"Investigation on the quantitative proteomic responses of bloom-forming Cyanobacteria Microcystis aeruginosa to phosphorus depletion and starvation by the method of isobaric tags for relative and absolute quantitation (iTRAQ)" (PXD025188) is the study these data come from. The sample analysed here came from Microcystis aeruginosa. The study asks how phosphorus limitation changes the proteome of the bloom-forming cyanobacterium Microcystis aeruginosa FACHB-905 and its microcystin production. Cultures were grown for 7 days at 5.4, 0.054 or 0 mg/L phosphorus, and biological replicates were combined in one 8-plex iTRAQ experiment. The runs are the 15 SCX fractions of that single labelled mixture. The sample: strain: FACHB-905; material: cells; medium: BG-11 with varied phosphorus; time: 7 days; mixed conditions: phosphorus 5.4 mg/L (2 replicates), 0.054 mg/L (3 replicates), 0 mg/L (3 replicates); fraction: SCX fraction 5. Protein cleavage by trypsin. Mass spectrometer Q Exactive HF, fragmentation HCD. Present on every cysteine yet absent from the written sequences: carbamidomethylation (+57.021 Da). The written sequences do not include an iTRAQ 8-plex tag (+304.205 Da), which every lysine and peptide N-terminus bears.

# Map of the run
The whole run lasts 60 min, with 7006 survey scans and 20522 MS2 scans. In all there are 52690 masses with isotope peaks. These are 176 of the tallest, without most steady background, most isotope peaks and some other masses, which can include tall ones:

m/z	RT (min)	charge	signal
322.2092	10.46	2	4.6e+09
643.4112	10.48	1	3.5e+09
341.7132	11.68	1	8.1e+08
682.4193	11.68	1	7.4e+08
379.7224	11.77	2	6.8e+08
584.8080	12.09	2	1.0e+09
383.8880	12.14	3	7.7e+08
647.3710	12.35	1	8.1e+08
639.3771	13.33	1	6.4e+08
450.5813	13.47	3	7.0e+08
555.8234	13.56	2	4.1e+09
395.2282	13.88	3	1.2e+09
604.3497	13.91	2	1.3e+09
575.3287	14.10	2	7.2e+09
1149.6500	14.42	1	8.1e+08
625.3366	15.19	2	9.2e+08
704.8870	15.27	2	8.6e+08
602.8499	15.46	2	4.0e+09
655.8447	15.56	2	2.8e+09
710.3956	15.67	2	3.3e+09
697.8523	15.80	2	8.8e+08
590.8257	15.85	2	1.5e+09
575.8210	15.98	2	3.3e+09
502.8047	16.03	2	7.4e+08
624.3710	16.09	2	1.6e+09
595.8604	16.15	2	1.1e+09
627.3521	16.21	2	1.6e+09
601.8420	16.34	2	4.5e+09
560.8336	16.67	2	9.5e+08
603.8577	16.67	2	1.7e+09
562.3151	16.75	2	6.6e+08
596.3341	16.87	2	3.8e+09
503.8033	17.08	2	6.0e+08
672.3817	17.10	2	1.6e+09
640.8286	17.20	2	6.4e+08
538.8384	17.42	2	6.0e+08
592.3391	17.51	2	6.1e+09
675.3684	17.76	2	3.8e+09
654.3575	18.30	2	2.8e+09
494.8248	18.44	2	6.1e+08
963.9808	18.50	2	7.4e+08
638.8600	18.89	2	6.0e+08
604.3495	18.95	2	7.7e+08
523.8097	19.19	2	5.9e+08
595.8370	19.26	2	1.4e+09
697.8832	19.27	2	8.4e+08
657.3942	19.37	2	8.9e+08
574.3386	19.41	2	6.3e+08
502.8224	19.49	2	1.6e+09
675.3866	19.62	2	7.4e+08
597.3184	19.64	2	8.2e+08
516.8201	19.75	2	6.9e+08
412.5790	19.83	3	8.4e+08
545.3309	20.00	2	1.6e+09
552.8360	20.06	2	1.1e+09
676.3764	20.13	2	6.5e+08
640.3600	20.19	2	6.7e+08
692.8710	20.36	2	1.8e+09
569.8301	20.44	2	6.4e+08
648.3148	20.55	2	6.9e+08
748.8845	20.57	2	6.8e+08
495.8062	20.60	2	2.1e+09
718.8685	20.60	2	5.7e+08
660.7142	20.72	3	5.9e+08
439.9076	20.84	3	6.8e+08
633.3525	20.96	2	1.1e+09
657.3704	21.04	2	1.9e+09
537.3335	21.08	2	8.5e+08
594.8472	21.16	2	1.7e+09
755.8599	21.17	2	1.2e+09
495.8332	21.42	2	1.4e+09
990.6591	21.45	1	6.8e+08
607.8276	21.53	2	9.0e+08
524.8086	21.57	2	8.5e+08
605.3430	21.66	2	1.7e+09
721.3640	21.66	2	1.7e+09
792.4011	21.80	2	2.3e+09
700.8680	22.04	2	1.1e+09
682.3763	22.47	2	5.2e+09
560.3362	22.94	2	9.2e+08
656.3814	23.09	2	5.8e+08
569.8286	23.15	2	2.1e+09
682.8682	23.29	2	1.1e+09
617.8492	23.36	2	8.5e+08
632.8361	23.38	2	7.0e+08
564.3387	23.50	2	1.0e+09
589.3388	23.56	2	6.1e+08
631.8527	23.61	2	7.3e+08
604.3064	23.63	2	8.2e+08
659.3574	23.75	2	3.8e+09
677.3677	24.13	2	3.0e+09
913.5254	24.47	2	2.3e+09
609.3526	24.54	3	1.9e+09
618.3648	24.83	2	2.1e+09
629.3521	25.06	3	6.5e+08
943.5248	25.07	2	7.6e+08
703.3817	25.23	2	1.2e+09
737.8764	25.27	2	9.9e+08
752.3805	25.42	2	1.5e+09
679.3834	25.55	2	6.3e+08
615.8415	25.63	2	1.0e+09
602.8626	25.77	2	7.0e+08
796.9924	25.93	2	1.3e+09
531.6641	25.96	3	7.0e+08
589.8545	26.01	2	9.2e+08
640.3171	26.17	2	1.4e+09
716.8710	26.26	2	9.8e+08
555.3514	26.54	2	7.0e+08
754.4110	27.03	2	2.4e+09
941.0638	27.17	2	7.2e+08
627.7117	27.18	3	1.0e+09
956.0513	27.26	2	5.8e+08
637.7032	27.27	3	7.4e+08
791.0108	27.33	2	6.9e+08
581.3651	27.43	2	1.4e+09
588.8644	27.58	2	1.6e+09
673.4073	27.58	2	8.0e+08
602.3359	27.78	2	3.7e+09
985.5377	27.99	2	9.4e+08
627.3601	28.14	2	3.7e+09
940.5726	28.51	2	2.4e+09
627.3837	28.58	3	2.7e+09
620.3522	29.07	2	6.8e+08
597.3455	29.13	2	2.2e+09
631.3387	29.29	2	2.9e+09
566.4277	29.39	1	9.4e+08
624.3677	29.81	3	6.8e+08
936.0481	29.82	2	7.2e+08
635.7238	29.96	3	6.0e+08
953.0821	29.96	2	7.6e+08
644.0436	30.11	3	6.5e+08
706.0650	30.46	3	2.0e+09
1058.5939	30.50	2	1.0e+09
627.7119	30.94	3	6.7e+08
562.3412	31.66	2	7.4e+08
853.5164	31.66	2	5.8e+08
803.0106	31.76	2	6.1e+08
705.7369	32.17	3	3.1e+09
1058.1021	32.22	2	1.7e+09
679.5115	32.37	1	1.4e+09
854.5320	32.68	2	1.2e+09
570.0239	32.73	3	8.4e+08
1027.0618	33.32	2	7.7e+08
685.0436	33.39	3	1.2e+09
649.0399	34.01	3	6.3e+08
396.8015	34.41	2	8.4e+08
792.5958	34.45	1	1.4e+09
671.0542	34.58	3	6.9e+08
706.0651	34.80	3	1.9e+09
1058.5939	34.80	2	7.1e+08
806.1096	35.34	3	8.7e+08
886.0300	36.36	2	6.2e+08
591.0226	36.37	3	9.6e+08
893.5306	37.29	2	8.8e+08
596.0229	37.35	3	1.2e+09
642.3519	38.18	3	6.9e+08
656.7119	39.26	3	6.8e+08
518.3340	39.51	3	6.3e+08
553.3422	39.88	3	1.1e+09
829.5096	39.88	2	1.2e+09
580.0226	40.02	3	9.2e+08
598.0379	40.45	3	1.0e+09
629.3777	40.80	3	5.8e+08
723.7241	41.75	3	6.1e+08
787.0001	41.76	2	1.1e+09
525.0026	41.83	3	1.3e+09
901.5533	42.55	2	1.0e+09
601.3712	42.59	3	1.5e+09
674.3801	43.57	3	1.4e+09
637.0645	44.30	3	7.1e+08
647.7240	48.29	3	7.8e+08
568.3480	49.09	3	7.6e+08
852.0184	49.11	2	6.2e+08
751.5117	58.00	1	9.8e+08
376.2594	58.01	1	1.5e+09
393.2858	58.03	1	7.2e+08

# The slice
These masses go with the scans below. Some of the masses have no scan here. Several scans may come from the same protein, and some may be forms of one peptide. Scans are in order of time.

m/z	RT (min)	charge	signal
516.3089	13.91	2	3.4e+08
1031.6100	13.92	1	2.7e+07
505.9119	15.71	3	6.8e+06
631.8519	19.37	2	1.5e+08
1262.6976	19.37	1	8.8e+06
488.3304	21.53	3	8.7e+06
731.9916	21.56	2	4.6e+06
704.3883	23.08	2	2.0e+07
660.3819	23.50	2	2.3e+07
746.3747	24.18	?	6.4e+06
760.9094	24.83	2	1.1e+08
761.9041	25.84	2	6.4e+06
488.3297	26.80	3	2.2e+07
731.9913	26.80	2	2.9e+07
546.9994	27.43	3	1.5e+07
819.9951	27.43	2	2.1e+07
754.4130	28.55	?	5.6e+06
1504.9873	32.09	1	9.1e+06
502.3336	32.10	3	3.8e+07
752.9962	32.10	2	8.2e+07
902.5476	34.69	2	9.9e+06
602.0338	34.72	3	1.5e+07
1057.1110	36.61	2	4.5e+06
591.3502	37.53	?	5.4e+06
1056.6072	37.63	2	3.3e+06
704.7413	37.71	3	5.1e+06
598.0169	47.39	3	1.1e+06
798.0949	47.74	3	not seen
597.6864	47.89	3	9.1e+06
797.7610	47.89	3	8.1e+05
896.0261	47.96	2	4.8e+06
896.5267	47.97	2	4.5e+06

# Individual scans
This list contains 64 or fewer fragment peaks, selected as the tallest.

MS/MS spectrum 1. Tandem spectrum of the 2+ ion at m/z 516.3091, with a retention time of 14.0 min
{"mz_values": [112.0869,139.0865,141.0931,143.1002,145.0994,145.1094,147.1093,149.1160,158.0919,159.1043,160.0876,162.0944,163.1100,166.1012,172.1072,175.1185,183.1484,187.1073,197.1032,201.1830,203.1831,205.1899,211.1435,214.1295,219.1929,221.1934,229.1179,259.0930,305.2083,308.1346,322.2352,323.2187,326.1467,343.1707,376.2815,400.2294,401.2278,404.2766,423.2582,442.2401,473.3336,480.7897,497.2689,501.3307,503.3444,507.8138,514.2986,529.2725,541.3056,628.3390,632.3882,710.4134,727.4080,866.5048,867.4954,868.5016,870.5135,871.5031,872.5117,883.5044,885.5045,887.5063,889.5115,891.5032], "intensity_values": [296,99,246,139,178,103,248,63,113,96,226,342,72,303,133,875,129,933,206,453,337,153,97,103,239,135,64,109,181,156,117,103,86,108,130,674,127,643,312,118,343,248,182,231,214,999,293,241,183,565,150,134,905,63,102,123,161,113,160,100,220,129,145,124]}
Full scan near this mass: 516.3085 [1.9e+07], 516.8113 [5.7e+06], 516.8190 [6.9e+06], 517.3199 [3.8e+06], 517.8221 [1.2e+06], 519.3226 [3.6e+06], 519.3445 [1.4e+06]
Peak annotations:
- y2+, 187.1073
- y4+, 400.2294
- y5+, 529.2725
- y6+, 628.3390
- b1+, 404.2766
- b2+, 503.3444
- b3+, 632.3882
- b5++, 423.2582
- a1+, 376.2815
- int(EGR), 343.1707
- int(VEGR), 442.2401
- immonium R-NH3, 112.0869
Proposed peptide: VVEGRPA - 0.90

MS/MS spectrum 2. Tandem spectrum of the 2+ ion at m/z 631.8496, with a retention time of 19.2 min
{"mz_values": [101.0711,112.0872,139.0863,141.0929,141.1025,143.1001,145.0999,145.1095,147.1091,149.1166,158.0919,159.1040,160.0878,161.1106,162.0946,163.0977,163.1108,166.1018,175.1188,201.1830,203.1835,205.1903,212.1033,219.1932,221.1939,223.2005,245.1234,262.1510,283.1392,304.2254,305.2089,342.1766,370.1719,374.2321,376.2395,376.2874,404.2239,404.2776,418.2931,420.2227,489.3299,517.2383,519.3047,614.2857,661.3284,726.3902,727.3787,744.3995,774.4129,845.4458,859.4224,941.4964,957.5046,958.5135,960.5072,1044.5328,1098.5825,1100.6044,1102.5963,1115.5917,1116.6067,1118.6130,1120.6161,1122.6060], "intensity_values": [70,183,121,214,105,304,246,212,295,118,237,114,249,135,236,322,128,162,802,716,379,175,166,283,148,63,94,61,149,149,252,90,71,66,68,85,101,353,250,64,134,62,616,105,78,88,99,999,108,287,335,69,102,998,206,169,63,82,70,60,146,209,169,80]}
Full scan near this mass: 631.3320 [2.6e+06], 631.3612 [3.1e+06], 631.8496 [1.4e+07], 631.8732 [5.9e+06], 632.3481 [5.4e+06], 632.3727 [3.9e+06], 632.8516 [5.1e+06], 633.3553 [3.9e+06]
Peak annotations:
- y1+, 175.1188
- y2+, 262.1510
- y4+, 420.2227
- y7+, 744.3995
- y8+, 859.4224
- b1+, 404.2776
- b2+, 519.3047
- y1-NH3+, 158.0919
- y2-NH3+, 245.1234
- y5-NH3+, 517.2383
- y6-NH3+, 614.2857
- y7-H2O+, 726.3902
- y7-NH3+, 727.3787
- a1+, 376.2874
- int(PNA), 283.1392
- int(PNAS), 370.1719
- immonium R-NH3, 112.0872
Proposed peptide: VDLPNASSR - 0.98

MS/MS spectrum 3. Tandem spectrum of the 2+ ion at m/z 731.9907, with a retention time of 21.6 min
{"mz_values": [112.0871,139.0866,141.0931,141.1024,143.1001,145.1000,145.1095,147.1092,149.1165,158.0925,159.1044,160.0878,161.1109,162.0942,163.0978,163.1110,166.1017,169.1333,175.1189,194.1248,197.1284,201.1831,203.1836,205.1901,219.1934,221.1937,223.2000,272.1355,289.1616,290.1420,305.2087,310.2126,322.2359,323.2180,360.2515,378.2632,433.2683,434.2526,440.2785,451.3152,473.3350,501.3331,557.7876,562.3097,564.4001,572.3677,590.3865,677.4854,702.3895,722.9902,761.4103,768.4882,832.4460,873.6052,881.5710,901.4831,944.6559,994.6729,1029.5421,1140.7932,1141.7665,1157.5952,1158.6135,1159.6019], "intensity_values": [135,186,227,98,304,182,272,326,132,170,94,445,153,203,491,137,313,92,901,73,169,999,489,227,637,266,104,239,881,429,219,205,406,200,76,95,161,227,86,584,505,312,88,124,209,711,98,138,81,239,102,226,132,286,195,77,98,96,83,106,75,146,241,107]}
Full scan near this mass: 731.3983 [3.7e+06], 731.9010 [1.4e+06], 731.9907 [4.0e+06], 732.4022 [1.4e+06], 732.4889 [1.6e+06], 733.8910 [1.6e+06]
Peak annotations:
- y1+, 451.3152
- y2+, 564.4001
- y3+, 677.4854
- y5+, 873.6052
- y6+, 944.6559
- b3+, 590.3865
- b2-H2O+, 501.3331
- b3-H2O+, 572.3677
- b5-H2O+, 768.4882
- b6-H2O+, 881.5710
- b7-H2O+, 994.6729
- a1+, 378.2632
- p-H2O++, 722.9902
- int(PVI), 310.2126
Proposed peptide: TLAPVIIK - 0.98

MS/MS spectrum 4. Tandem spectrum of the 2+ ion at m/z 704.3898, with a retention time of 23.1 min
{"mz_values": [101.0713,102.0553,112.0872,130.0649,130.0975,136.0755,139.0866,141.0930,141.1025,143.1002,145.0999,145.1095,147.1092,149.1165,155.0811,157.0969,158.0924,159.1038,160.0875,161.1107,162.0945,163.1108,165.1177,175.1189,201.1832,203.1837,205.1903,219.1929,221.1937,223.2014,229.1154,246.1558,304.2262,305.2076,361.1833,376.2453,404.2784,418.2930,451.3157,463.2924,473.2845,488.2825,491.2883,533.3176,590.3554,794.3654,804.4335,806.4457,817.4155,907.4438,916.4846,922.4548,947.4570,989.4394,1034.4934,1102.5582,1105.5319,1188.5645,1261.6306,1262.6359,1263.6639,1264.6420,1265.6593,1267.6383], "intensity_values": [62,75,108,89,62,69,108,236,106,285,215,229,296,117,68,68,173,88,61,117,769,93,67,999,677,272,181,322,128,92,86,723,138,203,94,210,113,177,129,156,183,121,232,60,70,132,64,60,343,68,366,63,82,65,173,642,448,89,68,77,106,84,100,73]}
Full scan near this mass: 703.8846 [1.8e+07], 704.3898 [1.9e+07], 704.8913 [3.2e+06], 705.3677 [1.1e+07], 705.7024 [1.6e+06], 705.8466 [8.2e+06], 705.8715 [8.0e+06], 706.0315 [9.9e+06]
Peak annotations:
- y1+, 175.1189
- y4+, 473.2845
- y8+, 817.4155
- y9+, 916.4846
- b1+, 491.2883
- b2+, 590.3554
- y1-NH3+, 158.0924
- a1+, 463.2924
- immonium Q, 101.0713
- immonium E, 102.0553
- immonium R-NH3, 112.0872
Proposed peptide: WVGASEQAVR as its M+1 isotope - 0.60

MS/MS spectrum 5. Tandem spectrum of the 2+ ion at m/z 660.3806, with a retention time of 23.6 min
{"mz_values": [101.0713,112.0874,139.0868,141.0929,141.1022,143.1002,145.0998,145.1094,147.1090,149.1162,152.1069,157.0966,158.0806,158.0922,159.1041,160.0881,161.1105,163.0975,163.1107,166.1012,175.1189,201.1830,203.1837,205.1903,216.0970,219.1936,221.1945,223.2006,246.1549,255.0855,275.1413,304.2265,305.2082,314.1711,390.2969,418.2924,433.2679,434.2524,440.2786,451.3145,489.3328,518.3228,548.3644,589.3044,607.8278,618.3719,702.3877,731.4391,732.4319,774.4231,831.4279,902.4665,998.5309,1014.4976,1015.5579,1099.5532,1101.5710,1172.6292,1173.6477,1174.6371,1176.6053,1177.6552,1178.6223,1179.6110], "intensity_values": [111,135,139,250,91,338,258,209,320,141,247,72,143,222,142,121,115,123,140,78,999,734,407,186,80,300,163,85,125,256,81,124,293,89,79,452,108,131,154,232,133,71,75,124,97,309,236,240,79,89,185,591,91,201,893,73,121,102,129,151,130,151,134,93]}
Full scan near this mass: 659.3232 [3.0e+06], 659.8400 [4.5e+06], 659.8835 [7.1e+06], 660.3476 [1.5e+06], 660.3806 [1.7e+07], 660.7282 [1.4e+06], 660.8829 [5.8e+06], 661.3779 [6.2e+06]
Peak annotations:
- y1+, 175.1189
- y5+, 589.3044
- y6+, 702.3877
- y7+, 831.4279
- y8+, 902.4665
- b1+, 418.2924
- b2+, 489.3328
- b3+, 618.3719
- y1-NH3+, 158.0922
- a1+, 390.2969
- int(AEI), 314.1711
- immonium Q, 101.0713
- immonium R-NH3, 112.0874
Proposed peptide: LAEIAQSQR - 0.99

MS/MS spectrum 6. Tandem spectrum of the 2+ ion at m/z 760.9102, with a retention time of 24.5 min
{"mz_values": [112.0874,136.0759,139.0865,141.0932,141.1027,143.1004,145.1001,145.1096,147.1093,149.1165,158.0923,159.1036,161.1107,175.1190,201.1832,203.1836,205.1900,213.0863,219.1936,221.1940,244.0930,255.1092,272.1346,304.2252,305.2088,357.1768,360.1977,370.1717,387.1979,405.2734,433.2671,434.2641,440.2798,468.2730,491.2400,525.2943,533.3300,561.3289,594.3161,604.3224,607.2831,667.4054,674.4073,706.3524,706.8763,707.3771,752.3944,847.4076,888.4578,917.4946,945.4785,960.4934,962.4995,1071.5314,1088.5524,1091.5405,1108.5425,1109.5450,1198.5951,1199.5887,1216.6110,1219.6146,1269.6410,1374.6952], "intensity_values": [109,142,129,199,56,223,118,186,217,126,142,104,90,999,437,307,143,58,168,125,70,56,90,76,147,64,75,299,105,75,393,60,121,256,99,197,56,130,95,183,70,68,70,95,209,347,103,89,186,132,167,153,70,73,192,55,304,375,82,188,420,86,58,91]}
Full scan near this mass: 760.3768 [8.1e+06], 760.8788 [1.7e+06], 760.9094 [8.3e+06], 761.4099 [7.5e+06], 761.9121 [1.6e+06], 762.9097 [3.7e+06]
Peak annotations:
- y1+, 175.1190
- y3+, 360.1977
- y4+, 491.2400
- y5+, 604.3224
- y7+, 847.4076
- y8+, 960.4934
- y9+, 1088.5524
- b1+, 433.2671
- b2+, 561.3289
- b3+, 674.4073
- b5+, 917.4946
- y1-NH3+, 158.0923
- y2-NH3+, 272.1346
- y9-NH3+, 1071.5314
- a1+, 405.2734
- a2+, 533.3300
- p-NH3++, 752.3944
- int(LNE), 357.1768
- immonium R-NH3, 112.0874
Proposed peptide: QQLNEIMANR - 0.99

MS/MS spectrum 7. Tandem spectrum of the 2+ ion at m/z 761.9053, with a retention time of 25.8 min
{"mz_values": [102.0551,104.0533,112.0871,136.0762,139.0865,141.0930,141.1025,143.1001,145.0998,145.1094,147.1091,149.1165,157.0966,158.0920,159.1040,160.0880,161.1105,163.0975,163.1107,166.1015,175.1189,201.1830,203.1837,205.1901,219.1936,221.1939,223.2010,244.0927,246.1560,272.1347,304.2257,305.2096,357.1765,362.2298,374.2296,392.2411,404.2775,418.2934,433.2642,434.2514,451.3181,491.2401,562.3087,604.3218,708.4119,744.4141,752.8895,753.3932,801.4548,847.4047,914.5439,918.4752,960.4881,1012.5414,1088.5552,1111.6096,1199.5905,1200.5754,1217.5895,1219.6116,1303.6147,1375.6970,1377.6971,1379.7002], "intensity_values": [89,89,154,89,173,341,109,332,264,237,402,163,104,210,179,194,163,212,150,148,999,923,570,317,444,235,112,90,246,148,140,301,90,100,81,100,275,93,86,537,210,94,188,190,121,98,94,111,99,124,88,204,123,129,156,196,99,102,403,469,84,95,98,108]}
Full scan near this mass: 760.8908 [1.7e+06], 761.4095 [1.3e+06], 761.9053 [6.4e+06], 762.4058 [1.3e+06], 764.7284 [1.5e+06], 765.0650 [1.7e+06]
Peak annotations:
- y1+, 175.1189
- y4+, 491.2401
- y5+, 604.3218
- y7+, 847.4047
- y8+, 960.4881
- y9+, 1088.5552
- b1+, 434.2514
- b2+, 562.3087
- b5+, 918.4752
- y1-NH3+, 158.0920
- y2-NH3+, 272.1347
- p-NH3++, 752.8895
- int(LNE), 357.1765
- immonium E, 102.0551
- immonium M, 104.0533
- immonium R-NH3, 112.0871
- cleaved tag, 305.2096
- p-NH3++ 13C, 753.3932
Proposed peptide: Q[Deamidated]QLNEIMANR as its M+1 isotope - 0.90

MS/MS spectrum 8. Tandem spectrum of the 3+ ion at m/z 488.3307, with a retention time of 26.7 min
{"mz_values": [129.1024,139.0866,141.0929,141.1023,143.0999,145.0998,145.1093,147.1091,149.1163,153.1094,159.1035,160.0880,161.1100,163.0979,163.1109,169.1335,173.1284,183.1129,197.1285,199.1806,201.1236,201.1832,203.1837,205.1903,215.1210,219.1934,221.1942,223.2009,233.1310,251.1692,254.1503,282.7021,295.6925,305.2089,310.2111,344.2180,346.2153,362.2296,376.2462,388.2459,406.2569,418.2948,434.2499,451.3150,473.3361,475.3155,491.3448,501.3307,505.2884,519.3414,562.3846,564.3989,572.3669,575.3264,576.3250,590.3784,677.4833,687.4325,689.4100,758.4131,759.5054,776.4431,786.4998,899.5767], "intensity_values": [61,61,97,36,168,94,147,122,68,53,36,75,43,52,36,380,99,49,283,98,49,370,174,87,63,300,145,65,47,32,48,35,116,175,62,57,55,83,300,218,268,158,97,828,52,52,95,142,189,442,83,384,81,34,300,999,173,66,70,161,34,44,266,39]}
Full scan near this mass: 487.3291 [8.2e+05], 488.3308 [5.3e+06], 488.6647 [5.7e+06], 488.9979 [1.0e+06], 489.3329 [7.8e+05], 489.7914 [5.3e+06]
Same neutral mass as scan 3, in a different charge state, but 5 min later. Recurring here: scan 3's b3+, y1+, y2+ and y3+.
Peak annotations:
- y1+, 451.3150
- y2+, 564.3989
- y2++, 282.7021
- y3+, 677.4833
- b1+, 406.2569
- b2+, 519.3414
- b3+, 590.3784
- b4+, 687.4325
- b5+, 786.4998
- b6+, 899.5767
- b2-H2O+, 501.3307
- b3-H2O+, 572.3669
- a2+, 491.3448
- a3+, 562.3846
- int(PV-CO), 169.1335
- int(PV), 197.1285
- int(PVI), 310.2111
- cleaved tag, 305.2089
Proposed peptide: TLAPVIIK - 0.99

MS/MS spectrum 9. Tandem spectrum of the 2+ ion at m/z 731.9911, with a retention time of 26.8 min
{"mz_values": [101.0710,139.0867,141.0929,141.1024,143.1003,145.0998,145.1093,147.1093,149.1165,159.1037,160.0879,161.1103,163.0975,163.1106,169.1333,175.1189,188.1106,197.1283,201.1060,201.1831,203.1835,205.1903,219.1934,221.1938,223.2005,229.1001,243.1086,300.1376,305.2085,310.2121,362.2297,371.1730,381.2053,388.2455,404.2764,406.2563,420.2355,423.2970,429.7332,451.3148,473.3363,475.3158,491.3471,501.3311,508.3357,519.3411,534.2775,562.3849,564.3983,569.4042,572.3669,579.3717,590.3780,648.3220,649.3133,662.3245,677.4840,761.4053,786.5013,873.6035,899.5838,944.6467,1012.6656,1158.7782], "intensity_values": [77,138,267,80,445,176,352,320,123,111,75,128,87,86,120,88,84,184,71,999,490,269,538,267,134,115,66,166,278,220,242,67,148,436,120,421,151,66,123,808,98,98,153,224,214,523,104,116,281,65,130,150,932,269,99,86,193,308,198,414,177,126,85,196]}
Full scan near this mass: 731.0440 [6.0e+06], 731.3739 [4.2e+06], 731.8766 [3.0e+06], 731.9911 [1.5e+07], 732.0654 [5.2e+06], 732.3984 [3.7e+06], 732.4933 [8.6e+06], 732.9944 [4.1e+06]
Same precursor as scan 3, but 5 min later. The peaks in common include scan 3's b3+, y1+, y2+, y3+, y5+ and y6+.
Peak annotations:
- y1+, 451.3148
- y2+, 564.3983
- y3+, 677.4840
- y5+, 873.6035
- y6+, 944.6467
- b1+, 406.2563
- b2+, 519.3411
- b3+, 590.3780
- b5+, 786.5013
- b6+, 899.5838
- b7+, 1012.6656
- b2-H2O+, 501.3311
- b3-H2O+, 572.3669
- a2+, 491.3471
- a3+, 562.3849
- int(PVI), 310.2121
- int(PVII), 423.2970
- cleaved tag, 305.2085
Proposed peptide: TLAPVIIK - 0.99

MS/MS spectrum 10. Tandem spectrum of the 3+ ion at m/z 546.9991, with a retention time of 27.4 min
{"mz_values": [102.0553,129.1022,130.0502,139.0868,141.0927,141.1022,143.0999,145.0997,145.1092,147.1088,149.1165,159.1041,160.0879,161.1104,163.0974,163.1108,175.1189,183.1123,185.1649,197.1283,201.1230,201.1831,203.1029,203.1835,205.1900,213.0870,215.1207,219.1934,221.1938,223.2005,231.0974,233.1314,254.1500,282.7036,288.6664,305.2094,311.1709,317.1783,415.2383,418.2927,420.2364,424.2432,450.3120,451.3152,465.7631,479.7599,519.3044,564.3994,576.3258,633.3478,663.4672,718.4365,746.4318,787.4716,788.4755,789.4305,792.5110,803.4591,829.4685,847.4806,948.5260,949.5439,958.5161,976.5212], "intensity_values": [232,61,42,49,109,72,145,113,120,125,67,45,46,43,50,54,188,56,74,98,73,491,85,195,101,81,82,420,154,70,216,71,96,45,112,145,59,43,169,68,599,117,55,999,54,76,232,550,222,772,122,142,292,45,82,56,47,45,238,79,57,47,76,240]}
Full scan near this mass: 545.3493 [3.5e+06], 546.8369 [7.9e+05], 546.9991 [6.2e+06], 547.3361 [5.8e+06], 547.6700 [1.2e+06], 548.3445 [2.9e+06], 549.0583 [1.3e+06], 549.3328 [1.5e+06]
Peak annotations:
- y1+, 451.3152
- y2+, 564.3994
- y2++, 282.7036
- y3+, 663.4672
- y4+, 792.5110
- b1+, 420.2364
- b2+, 519.3044
- b3+, 576.3258
- b4+, 633.3478
- b5+, 746.4318
- b6+, 847.4806
- b7+, 976.5212
- b6-H2O+, 829.4685
- b7-H2O+, 958.5161
- a5+, 718.4365
- a7+, 948.5260
- int(TE-CO), 203.1029
- int(TE-H2O), 213.0870
- int(TE), 231.0974
- immonium E, 102.0553
- cleaved tag, 305.2094
Proposed peptide: DVGGLTEVIK - 0.99

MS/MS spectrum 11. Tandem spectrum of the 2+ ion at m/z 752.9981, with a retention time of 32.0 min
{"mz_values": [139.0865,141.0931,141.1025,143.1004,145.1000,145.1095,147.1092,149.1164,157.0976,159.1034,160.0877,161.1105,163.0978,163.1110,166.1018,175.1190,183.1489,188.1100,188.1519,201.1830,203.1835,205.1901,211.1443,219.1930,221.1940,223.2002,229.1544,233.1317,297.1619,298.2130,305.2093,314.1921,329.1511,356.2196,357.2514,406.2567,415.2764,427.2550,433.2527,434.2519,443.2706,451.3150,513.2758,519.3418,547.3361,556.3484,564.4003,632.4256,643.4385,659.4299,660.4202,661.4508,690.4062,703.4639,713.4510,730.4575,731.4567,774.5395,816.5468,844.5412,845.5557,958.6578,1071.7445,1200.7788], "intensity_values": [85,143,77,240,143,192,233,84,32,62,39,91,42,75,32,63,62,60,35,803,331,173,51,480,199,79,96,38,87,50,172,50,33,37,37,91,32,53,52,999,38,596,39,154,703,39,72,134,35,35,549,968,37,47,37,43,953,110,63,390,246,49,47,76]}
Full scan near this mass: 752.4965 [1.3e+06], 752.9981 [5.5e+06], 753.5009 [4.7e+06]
Peak annotations:
- y1+, 451.3150
- y2+, 564.4003
- y3+, 661.4508
- y4+, 774.5395
- y6+, 958.6578
- y7+, 1071.7445
- b1+, 434.2519
- b2+, 547.3361
- b3+, 660.4202
- b4+, 731.4567
- b5+, 844.5412
- y3-H2O+, 643.4385
- b4-H2O+, 713.4510
- a1+, 406.2567
- a2+, 519.3418
- a3+, 632.4256
- a4+, 703.4639
- a5+, 816.5468
- int(IP-CO), 183.1489
- int(IP), 211.1443
- int(LIA), 298.2130
- cleaved tag, 305.2093
Proposed peptide: ELIAIPLK - 0.99

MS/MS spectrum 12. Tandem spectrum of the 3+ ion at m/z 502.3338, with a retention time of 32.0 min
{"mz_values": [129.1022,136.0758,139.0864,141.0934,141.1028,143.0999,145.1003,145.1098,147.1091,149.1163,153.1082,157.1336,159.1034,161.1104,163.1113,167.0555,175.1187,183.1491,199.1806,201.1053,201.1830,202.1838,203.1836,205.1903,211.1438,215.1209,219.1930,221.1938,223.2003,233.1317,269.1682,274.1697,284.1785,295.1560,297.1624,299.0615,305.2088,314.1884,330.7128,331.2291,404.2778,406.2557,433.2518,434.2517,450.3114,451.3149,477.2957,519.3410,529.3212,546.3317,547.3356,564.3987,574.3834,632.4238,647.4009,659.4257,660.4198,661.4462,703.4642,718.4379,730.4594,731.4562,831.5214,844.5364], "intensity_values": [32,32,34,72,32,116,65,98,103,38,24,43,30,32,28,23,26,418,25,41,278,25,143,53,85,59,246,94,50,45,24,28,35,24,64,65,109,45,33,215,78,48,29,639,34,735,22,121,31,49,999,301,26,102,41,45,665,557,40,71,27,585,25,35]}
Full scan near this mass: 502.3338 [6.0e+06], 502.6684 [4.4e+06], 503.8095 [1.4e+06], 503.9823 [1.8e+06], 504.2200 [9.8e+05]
The same neutral mass as scan 11, at another charge and at about the same time. The peaks in common include that scan's b1+, b2+, b3+, b4+, b5+, y1+, y2+ and y3+.
Peak annotations:
- y1+, 451.3149
- y2+, 564.3987
- y3+, 661.4462
- y3++, 331.2291
- b1+, 434.2517
- b2+, 547.3356
- b3+, 660.4198
- b4+, 731.4562
- b5+, 844.5364
- b2-H2O+, 529.3212
- a1+, 406.2557
- a2+, 519.3410
- a3+, 632.4238
- a4+, 703.4642
- int(IP-CO), 183.1491
- int(IP), 211.1438
- cleaved tag, 305.2088
Proposed peptide: ELIAIPLK - 0.99

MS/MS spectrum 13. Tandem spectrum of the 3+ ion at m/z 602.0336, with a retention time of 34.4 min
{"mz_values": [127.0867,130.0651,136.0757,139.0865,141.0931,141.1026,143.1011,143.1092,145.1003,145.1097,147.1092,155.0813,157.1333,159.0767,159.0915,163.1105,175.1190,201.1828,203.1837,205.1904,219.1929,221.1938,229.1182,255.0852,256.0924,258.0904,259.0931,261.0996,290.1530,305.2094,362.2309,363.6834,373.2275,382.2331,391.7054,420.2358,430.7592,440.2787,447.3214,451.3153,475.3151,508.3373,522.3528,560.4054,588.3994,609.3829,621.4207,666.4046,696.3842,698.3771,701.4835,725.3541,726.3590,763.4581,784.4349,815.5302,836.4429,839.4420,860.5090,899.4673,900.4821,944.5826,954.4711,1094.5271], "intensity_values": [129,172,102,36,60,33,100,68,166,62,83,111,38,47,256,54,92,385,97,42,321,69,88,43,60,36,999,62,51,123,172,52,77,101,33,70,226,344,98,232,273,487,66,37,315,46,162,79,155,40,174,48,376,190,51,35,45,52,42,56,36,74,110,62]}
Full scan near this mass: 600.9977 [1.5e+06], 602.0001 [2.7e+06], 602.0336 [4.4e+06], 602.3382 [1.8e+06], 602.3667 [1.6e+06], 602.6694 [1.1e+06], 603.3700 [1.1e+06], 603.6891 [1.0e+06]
Peak annotations:
- y1+, 451.3153
- y2+, 508.3373
- y3+, 609.3829
- y4+, 666.4046
- y5+, 763.4581
- y5++, 382.2331
- y6+, 860.5090
- y6++, 430.7592
- b1+, 362.2309
- b2+, 475.3151
- b3+, 588.3994
- b4+, 701.4835
- b6+, 944.5826
- y5-H2O++, 373.2275
- a2+, 447.3214
- a3+, 560.4054
- immonium W, 159.0915
- cleaved tag, 305.2094
Proposed peptide: GILLWGPPGTGK - 0.99

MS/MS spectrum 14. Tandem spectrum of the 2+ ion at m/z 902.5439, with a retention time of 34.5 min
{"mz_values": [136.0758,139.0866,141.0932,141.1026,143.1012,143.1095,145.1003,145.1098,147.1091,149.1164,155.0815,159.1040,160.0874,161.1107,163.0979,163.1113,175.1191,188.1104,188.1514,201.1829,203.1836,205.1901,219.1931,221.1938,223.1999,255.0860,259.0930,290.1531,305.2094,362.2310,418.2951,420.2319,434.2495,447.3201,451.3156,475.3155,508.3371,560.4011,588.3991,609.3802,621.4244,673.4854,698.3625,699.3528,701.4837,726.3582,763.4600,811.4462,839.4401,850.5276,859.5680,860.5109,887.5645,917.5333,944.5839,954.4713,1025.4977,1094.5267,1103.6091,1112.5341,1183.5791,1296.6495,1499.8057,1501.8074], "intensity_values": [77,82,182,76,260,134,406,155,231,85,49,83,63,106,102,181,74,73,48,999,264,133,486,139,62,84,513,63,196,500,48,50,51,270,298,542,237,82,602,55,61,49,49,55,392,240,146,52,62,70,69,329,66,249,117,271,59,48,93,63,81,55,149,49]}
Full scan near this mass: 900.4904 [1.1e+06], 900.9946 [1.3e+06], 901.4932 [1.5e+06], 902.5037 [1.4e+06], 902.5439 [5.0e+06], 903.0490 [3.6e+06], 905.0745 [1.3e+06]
Same neutral mass as scan 13, in a different charge state and at about the same time. Shared peaks include scan 13's b3+, b4+, b6+, y1+, y2+, y3+, y5+ and y6+.
Peak annotations:
- y1+, 451.3156
- y2+, 508.3371
- y3+, 609.3802
- y5+, 763.4600
- y6+, 860.5109
- y7+, 917.5333
- y8+, 1103.6091
- b1+, 362.2310
- b2+, 475.3155
- b3+, 588.3991
- b4+, 701.4837
- b5+, 887.5645
- b6+, 944.5839
- a2+, 447.3201
- a3+, 560.4011
- a4+, 673.4854
- a5+, 859.5680
- cleaved tag, 305.2094
Proposed peptide: GILLWGPPGTGK - 0.99

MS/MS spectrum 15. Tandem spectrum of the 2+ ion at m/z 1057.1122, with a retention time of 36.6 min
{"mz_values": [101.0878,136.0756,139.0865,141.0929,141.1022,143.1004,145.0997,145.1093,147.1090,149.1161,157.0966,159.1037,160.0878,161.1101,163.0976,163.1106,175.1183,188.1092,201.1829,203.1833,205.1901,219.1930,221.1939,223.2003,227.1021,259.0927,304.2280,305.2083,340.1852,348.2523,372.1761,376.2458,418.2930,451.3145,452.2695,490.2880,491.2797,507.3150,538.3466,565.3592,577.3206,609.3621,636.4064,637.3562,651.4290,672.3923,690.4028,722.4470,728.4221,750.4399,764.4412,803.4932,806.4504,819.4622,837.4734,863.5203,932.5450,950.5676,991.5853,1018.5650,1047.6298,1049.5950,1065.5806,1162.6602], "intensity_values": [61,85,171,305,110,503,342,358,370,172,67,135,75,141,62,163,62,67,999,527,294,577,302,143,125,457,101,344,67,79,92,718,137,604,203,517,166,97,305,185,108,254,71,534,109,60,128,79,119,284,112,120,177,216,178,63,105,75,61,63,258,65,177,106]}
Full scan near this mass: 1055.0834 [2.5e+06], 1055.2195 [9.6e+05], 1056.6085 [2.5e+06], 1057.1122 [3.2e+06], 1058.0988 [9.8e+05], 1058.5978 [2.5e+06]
Peak annotations:
- y1+, 451.3145
- y2+, 538.3466
- y3+, 651.4290
- y7+, 1047.6298
- y8+, 1162.6602
- b1+, 376.2458
- b2+, 490.2880
- b3+, 637.3562
- b4+, 750.4399
- b5+, 837.4734
- b7+, 1065.5806
- b5-H2O+, 819.4622
- b6-H2O+, 932.5450
- a1+, 348.2523
- a3+, 609.3621
- a4+, 722.4470
- int(PEL), 340.1852
- cleaved tag, 305.2083
Proposed peptide: ANFISIN[Deamidated]GPELLSK as its M+1 isotope - 0.90

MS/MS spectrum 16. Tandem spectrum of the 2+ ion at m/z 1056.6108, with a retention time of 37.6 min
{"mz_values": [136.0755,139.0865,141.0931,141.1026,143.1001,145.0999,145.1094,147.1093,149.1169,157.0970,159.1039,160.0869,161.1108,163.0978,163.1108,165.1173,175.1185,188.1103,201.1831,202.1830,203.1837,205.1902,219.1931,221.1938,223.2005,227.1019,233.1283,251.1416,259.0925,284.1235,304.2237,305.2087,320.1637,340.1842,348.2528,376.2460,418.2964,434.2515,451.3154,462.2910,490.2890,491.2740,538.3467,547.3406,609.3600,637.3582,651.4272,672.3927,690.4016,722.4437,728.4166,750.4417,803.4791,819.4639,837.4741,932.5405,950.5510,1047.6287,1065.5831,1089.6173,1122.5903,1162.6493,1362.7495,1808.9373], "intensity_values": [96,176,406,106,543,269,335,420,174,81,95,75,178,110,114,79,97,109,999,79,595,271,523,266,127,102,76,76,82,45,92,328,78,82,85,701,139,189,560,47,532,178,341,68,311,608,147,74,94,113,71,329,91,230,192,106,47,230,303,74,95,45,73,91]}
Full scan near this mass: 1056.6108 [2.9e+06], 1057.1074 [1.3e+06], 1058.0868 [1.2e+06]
Peak annotations:
- y1+, 451.3154
- y2+, 538.3467
- y3+, 651.4272
- y7+, 1047.6287
- y8+, 1162.6493
- b1+, 376.2460
- b2+, 490.2890
- b3+, 637.3582
- b4+, 750.4417
- b5+, 837.4741
- b6+, 950.5510
- b7+, 1065.5831
- b8+, 1122.5903
- b5-H2O+, 819.4639
- b6-H2O+, 932.5405
- a1+, 348.2528
- a2+, 462.2910
- a3+, 609.3600
- a4+, 722.4437
- int(GPE), 284.1235
- int(PEL), 340.1842
- cleaved tag, 305.2087
Proposed peptide: ANFISIN[Deamidated]GPELLSK - 0.99

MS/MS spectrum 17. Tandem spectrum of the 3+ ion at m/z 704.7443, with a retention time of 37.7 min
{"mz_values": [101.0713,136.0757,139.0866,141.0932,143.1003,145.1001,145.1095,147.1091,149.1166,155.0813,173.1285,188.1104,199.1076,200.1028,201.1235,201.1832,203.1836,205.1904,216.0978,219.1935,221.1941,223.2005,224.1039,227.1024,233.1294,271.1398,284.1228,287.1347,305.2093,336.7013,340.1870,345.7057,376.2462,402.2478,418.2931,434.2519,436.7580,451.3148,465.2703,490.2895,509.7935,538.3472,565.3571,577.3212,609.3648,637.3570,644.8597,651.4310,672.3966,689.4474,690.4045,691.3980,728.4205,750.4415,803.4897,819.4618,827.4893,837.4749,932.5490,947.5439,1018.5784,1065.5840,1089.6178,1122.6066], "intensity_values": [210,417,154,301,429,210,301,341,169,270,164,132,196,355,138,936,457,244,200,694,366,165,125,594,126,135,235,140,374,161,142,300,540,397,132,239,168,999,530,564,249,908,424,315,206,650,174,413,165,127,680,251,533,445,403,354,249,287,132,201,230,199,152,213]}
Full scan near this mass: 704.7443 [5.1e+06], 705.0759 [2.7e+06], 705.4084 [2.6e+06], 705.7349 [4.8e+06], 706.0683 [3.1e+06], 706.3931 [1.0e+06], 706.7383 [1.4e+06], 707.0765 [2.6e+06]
Same neutral mass as scan 16, in a different charge state and at about the same time. Recurring here: scan 16's b3+, b4+, b5+, b7+, b8+, y1+, y2+ and y3+.
Peak annotations:
- y1+, 451.3148
- y2+, 538.3472
- y3+, 651.4310
- b1+, 376.2462
- b2+, 490.2895
- b3+, 637.3570
- b4+, 750.4415
- b5+, 837.4749
- b7+, 1065.5840
- b8+, 1122.6066
- b5-H2O+, 819.4618
- b6-H2O+, 932.5490
- a3+, 609.3648
- int(GPE), 284.1228
- int(PEL), 340.1870
- cleaved tag, 305.2093
Proposed peptide: ANFISIN[Deamidated]GPELLSK - 0.99

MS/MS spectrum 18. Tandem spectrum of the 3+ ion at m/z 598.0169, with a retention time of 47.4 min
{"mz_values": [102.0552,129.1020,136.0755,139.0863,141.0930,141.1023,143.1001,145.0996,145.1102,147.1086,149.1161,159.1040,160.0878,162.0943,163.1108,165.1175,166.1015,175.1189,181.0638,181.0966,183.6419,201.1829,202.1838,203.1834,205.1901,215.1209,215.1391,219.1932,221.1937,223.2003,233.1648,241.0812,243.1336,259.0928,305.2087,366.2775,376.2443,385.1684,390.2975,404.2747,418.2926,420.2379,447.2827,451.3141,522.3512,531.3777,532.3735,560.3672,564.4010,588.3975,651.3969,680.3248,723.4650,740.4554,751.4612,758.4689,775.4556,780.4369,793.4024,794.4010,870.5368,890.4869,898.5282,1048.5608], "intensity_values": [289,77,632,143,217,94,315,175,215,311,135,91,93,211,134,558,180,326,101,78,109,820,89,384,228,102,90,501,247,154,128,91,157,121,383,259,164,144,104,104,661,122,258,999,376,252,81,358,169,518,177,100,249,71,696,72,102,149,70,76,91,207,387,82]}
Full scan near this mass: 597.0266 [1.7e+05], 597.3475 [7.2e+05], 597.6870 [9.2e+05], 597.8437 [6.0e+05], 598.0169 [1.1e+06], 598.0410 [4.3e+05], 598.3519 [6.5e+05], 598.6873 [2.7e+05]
Peak annotations:
- y1+, 451.3141
- y2+, 522.3512
- y3+, 651.3969
- y4+, 780.4369
- b1+, 418.2926
- b2+, 531.3777
- b3+, 588.3975
- b4+, 751.4612
- b5+, 898.5282
- a1+, 390.2975
- a4+, 723.4650
- a5+, 870.5368
- immonium E, 102.0552
- immonium Y, 136.0755
- cleaved tag, 305.2087
Proposed peptide: ILGYFIEEAK as its M+1 isotope - 0.99

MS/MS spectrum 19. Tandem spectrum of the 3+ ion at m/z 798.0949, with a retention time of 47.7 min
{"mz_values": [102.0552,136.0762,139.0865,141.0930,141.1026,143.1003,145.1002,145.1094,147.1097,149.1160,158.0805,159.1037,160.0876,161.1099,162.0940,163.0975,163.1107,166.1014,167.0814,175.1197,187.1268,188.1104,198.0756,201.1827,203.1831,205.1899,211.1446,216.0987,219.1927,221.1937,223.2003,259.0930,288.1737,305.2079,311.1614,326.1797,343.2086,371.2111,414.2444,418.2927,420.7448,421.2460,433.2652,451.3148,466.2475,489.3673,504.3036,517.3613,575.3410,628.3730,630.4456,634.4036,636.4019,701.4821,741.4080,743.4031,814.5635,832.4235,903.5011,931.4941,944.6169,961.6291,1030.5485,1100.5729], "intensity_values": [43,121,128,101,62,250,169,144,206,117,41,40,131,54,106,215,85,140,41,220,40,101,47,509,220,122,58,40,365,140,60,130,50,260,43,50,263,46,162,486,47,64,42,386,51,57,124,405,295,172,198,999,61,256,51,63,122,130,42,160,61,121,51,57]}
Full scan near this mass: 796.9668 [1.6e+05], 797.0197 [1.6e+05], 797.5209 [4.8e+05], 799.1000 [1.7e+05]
Peak annotations:
- y1+, 175.1197
- y3+, 343.2086
- y4+, 414.2444
- y6+, 628.3730
- y7+, 743.4031
- y10+, 1100.5729
- b1+, 433.2652
- b2+, 504.3036
- b3+, 575.3410
- b5+, 832.4235
- b6+, 931.4941
- b7+, 1030.5485
- y3-NH3+, 326.1797
- a6+, 903.5011
- immonium E, 102.0552
Proposed peptide: QAAPCVVFIDEIDTLAPAR as its M+2 isotope - 0.99

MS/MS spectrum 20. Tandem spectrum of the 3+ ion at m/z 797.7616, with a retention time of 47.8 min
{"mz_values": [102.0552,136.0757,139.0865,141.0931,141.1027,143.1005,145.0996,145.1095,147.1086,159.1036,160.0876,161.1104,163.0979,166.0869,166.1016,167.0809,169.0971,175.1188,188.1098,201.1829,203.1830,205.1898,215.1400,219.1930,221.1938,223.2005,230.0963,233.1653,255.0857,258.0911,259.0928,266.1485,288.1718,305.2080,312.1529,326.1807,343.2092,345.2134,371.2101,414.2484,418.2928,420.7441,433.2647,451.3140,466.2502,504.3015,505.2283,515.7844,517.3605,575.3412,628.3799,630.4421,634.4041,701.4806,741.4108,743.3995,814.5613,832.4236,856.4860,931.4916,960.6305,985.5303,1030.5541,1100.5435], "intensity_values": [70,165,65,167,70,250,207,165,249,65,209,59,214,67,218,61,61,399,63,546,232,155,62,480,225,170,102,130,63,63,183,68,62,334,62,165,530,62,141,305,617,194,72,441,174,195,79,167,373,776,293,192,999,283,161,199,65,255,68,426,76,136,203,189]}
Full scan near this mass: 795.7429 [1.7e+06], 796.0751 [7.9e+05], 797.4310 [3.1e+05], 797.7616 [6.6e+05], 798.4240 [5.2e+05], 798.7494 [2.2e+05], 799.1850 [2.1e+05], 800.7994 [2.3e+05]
Peak annotations:
- y1+, 175.1188
- y3+, 343.2092
- y4+, 414.2484
- y6+, 628.3799
- y7+, 743.3995
- y8+, 856.4860
- y9+, 985.5303
- y10+, 1100.5435
- b1+, 433.2647
- b2+, 504.3015
- b3+, 575.3412
- b5+, 832.4236
- b6+, 931.4916
- b7+, 1030.5541
- y3-NH3+, 326.1807
- int(FIDE), 505.2283
- immonium E, 102.0552
- cleaved tag, 305.2080
Proposed peptide: QAAPCVVFIDEIDTLAPAR as its M+1 isotope - 0.99

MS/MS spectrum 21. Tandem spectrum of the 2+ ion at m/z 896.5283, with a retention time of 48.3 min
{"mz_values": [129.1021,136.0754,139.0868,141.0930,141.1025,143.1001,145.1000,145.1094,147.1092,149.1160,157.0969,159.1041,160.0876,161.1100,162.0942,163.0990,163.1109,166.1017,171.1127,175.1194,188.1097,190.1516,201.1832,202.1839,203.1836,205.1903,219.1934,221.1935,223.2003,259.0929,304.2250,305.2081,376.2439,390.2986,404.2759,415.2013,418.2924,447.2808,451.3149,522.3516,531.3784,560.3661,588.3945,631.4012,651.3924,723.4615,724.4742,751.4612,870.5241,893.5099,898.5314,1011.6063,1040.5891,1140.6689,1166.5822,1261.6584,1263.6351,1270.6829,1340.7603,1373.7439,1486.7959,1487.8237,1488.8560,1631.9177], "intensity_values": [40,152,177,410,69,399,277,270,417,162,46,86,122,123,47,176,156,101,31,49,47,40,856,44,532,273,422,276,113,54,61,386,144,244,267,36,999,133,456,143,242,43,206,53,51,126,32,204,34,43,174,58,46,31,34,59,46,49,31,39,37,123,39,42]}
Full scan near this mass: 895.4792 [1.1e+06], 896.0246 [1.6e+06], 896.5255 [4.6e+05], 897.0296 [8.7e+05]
Peak annotations:
- y1+, 451.3149
- y2+, 522.3516
- y3+, 651.3924
- y5+, 893.5099
- y6+, 1040.5891
- y9+, 1373.7439
- b1+, 418.2924
- b2+, 531.3784
- b3+, 588.3945
- b4+, 751.4612
- b5+, 898.5314
- b6+, 1011.6063
- b7+, 1140.6689
- b9+, 1340.7603
- a1+, 390.2986
- a4+, 723.4615
- immonium Y, 136.0754
- cleaved tag, 305.2081
Proposed peptide: ILGYFIEEAK as its M+1 isotope - 0.99

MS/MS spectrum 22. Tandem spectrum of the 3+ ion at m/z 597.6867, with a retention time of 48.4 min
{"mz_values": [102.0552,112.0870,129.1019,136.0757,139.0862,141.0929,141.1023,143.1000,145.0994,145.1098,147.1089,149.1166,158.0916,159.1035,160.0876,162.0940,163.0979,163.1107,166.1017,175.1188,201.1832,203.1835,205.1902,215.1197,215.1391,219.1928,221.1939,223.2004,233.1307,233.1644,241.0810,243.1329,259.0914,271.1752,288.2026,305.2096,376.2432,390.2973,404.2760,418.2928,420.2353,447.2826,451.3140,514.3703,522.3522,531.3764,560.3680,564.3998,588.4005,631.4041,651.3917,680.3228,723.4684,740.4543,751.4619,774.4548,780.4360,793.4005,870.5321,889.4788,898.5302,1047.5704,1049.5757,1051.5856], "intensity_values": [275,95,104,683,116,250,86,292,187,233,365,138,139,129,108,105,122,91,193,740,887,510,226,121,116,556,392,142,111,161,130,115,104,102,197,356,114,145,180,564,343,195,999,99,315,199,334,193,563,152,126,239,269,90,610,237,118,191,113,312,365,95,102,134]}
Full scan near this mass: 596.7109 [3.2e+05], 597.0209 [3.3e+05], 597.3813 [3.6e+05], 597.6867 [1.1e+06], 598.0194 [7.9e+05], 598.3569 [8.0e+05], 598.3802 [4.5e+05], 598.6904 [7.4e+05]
Peak annotations:
- y1+, 451.3140
- y2+, 522.3522
- y3+, 651.3917
- y4+, 780.4360
- b1+, 418.2928
- b2+, 531.3764
- b3+, 588.4005
- b4+, 751.4619
- b5+, 898.5302
- a1+, 390.2973
- a4+, 723.4684
- a5+, 870.5321
- immonium E, 102.0552
- immonium Y, 136.0757
- cleaved tag, 305.2096
Proposed peptide: ILGYFIEEAK - 0.99

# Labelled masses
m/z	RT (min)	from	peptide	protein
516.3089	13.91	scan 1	VVEGRPA	clpP
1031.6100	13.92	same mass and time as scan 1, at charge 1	VVEGRPA	clpP
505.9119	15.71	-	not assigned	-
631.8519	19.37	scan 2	VDLPNASSR	ftsH
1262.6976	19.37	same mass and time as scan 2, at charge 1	VDLPNASSR	ftsH
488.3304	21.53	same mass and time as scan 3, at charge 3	TLAPVIIK	Two-component sensor histidine kinase (B0JQ17)
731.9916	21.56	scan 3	TLAPVIIK	Two-component sensor histidine kinase (B0JQ17)
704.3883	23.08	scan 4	WVGASEQAVR as its M+1 isotope (uncertain)	ftsH, if the peptide is right
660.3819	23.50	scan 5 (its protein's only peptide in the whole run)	LAEIAQSQR	ccmO (rests on one peptide)
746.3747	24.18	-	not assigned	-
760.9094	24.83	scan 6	QQLNEIMANR	clpP
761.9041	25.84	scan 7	Q[Deamidated]QLNEIMANR as its M+1 isotope	clpP
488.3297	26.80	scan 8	TLAPVIIK	Two-component sensor histidine kinase (B0JQ17)
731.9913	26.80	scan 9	TLAPVIIK	Two-component sensor histidine kinase (B0JQ17)
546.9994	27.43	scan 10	DVGGLTEVIK	ftsH
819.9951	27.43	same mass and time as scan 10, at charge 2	DVGGLTEVIK	ftsH
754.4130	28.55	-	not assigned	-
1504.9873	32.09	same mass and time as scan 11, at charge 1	ELIAIPLK	ftsH
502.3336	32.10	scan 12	ELIAIPLK	ftsH
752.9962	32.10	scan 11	ELIAIPLK	ftsH
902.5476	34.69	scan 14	GILLWGPPGTGK	ftsH
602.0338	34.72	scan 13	GILLWGPPGTGK	ftsH
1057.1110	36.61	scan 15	ANFISIN[Deamidated]GPELLSK as its M+1 isotope	ftsH
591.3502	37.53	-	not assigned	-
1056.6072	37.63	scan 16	ANFISIN[Deamidated]GPELLSK	ftsH
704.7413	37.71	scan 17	ANFISIN[Deamidated]GPELLSK	ftsH
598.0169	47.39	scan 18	ILGYFIEEAK as its M+1 isotope	Two-component sensor histidine kinase (B0JQ17)
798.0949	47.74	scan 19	QAAPCVVFIDEIDTLAPAR as its M+2 isotope	ftsH
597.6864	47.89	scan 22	ILGYFIEEAK	Two-component sensor histidine kinase (B0JQ17)
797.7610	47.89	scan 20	QAAPCVVFIDEIDTLAPAR as its M+1 isotope	ftsH
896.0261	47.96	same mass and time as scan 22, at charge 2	ILGYFIEEAK	Two-component sensor histidine kinase (B0JQ17)
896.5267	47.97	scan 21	ILGYFIEEAK as its M+1 isotope	Two-component sensor histidine kinase (B0JQ17)

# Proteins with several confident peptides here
- Scans 1, 6 and 7: 2 peptides of ATP-dependent Clp protease proteolytic subunit (clpP, B0JHX8). These scans cover residues 152-161 and 193-199 of its 199 residues.
- Scans 2, 10, 11, 12, 13, 14, 15, 16, 17, 19 and 20: 6 peptides of Cell division protein (ftsH, B0JPM0). These scans cover residues 95-104, 108-115, 396-407, 420-433, 451-469 and 527-535 of its 614 residues. Scan 4 may belong here too.
- Scans 3, 8, 9, 18, 21 and 22: 2 peptides of Two-component sensor histidine kinase (MAE_39190, B0JQ17). These scans cover residues 16-25 and 225-232 of its 299 residues.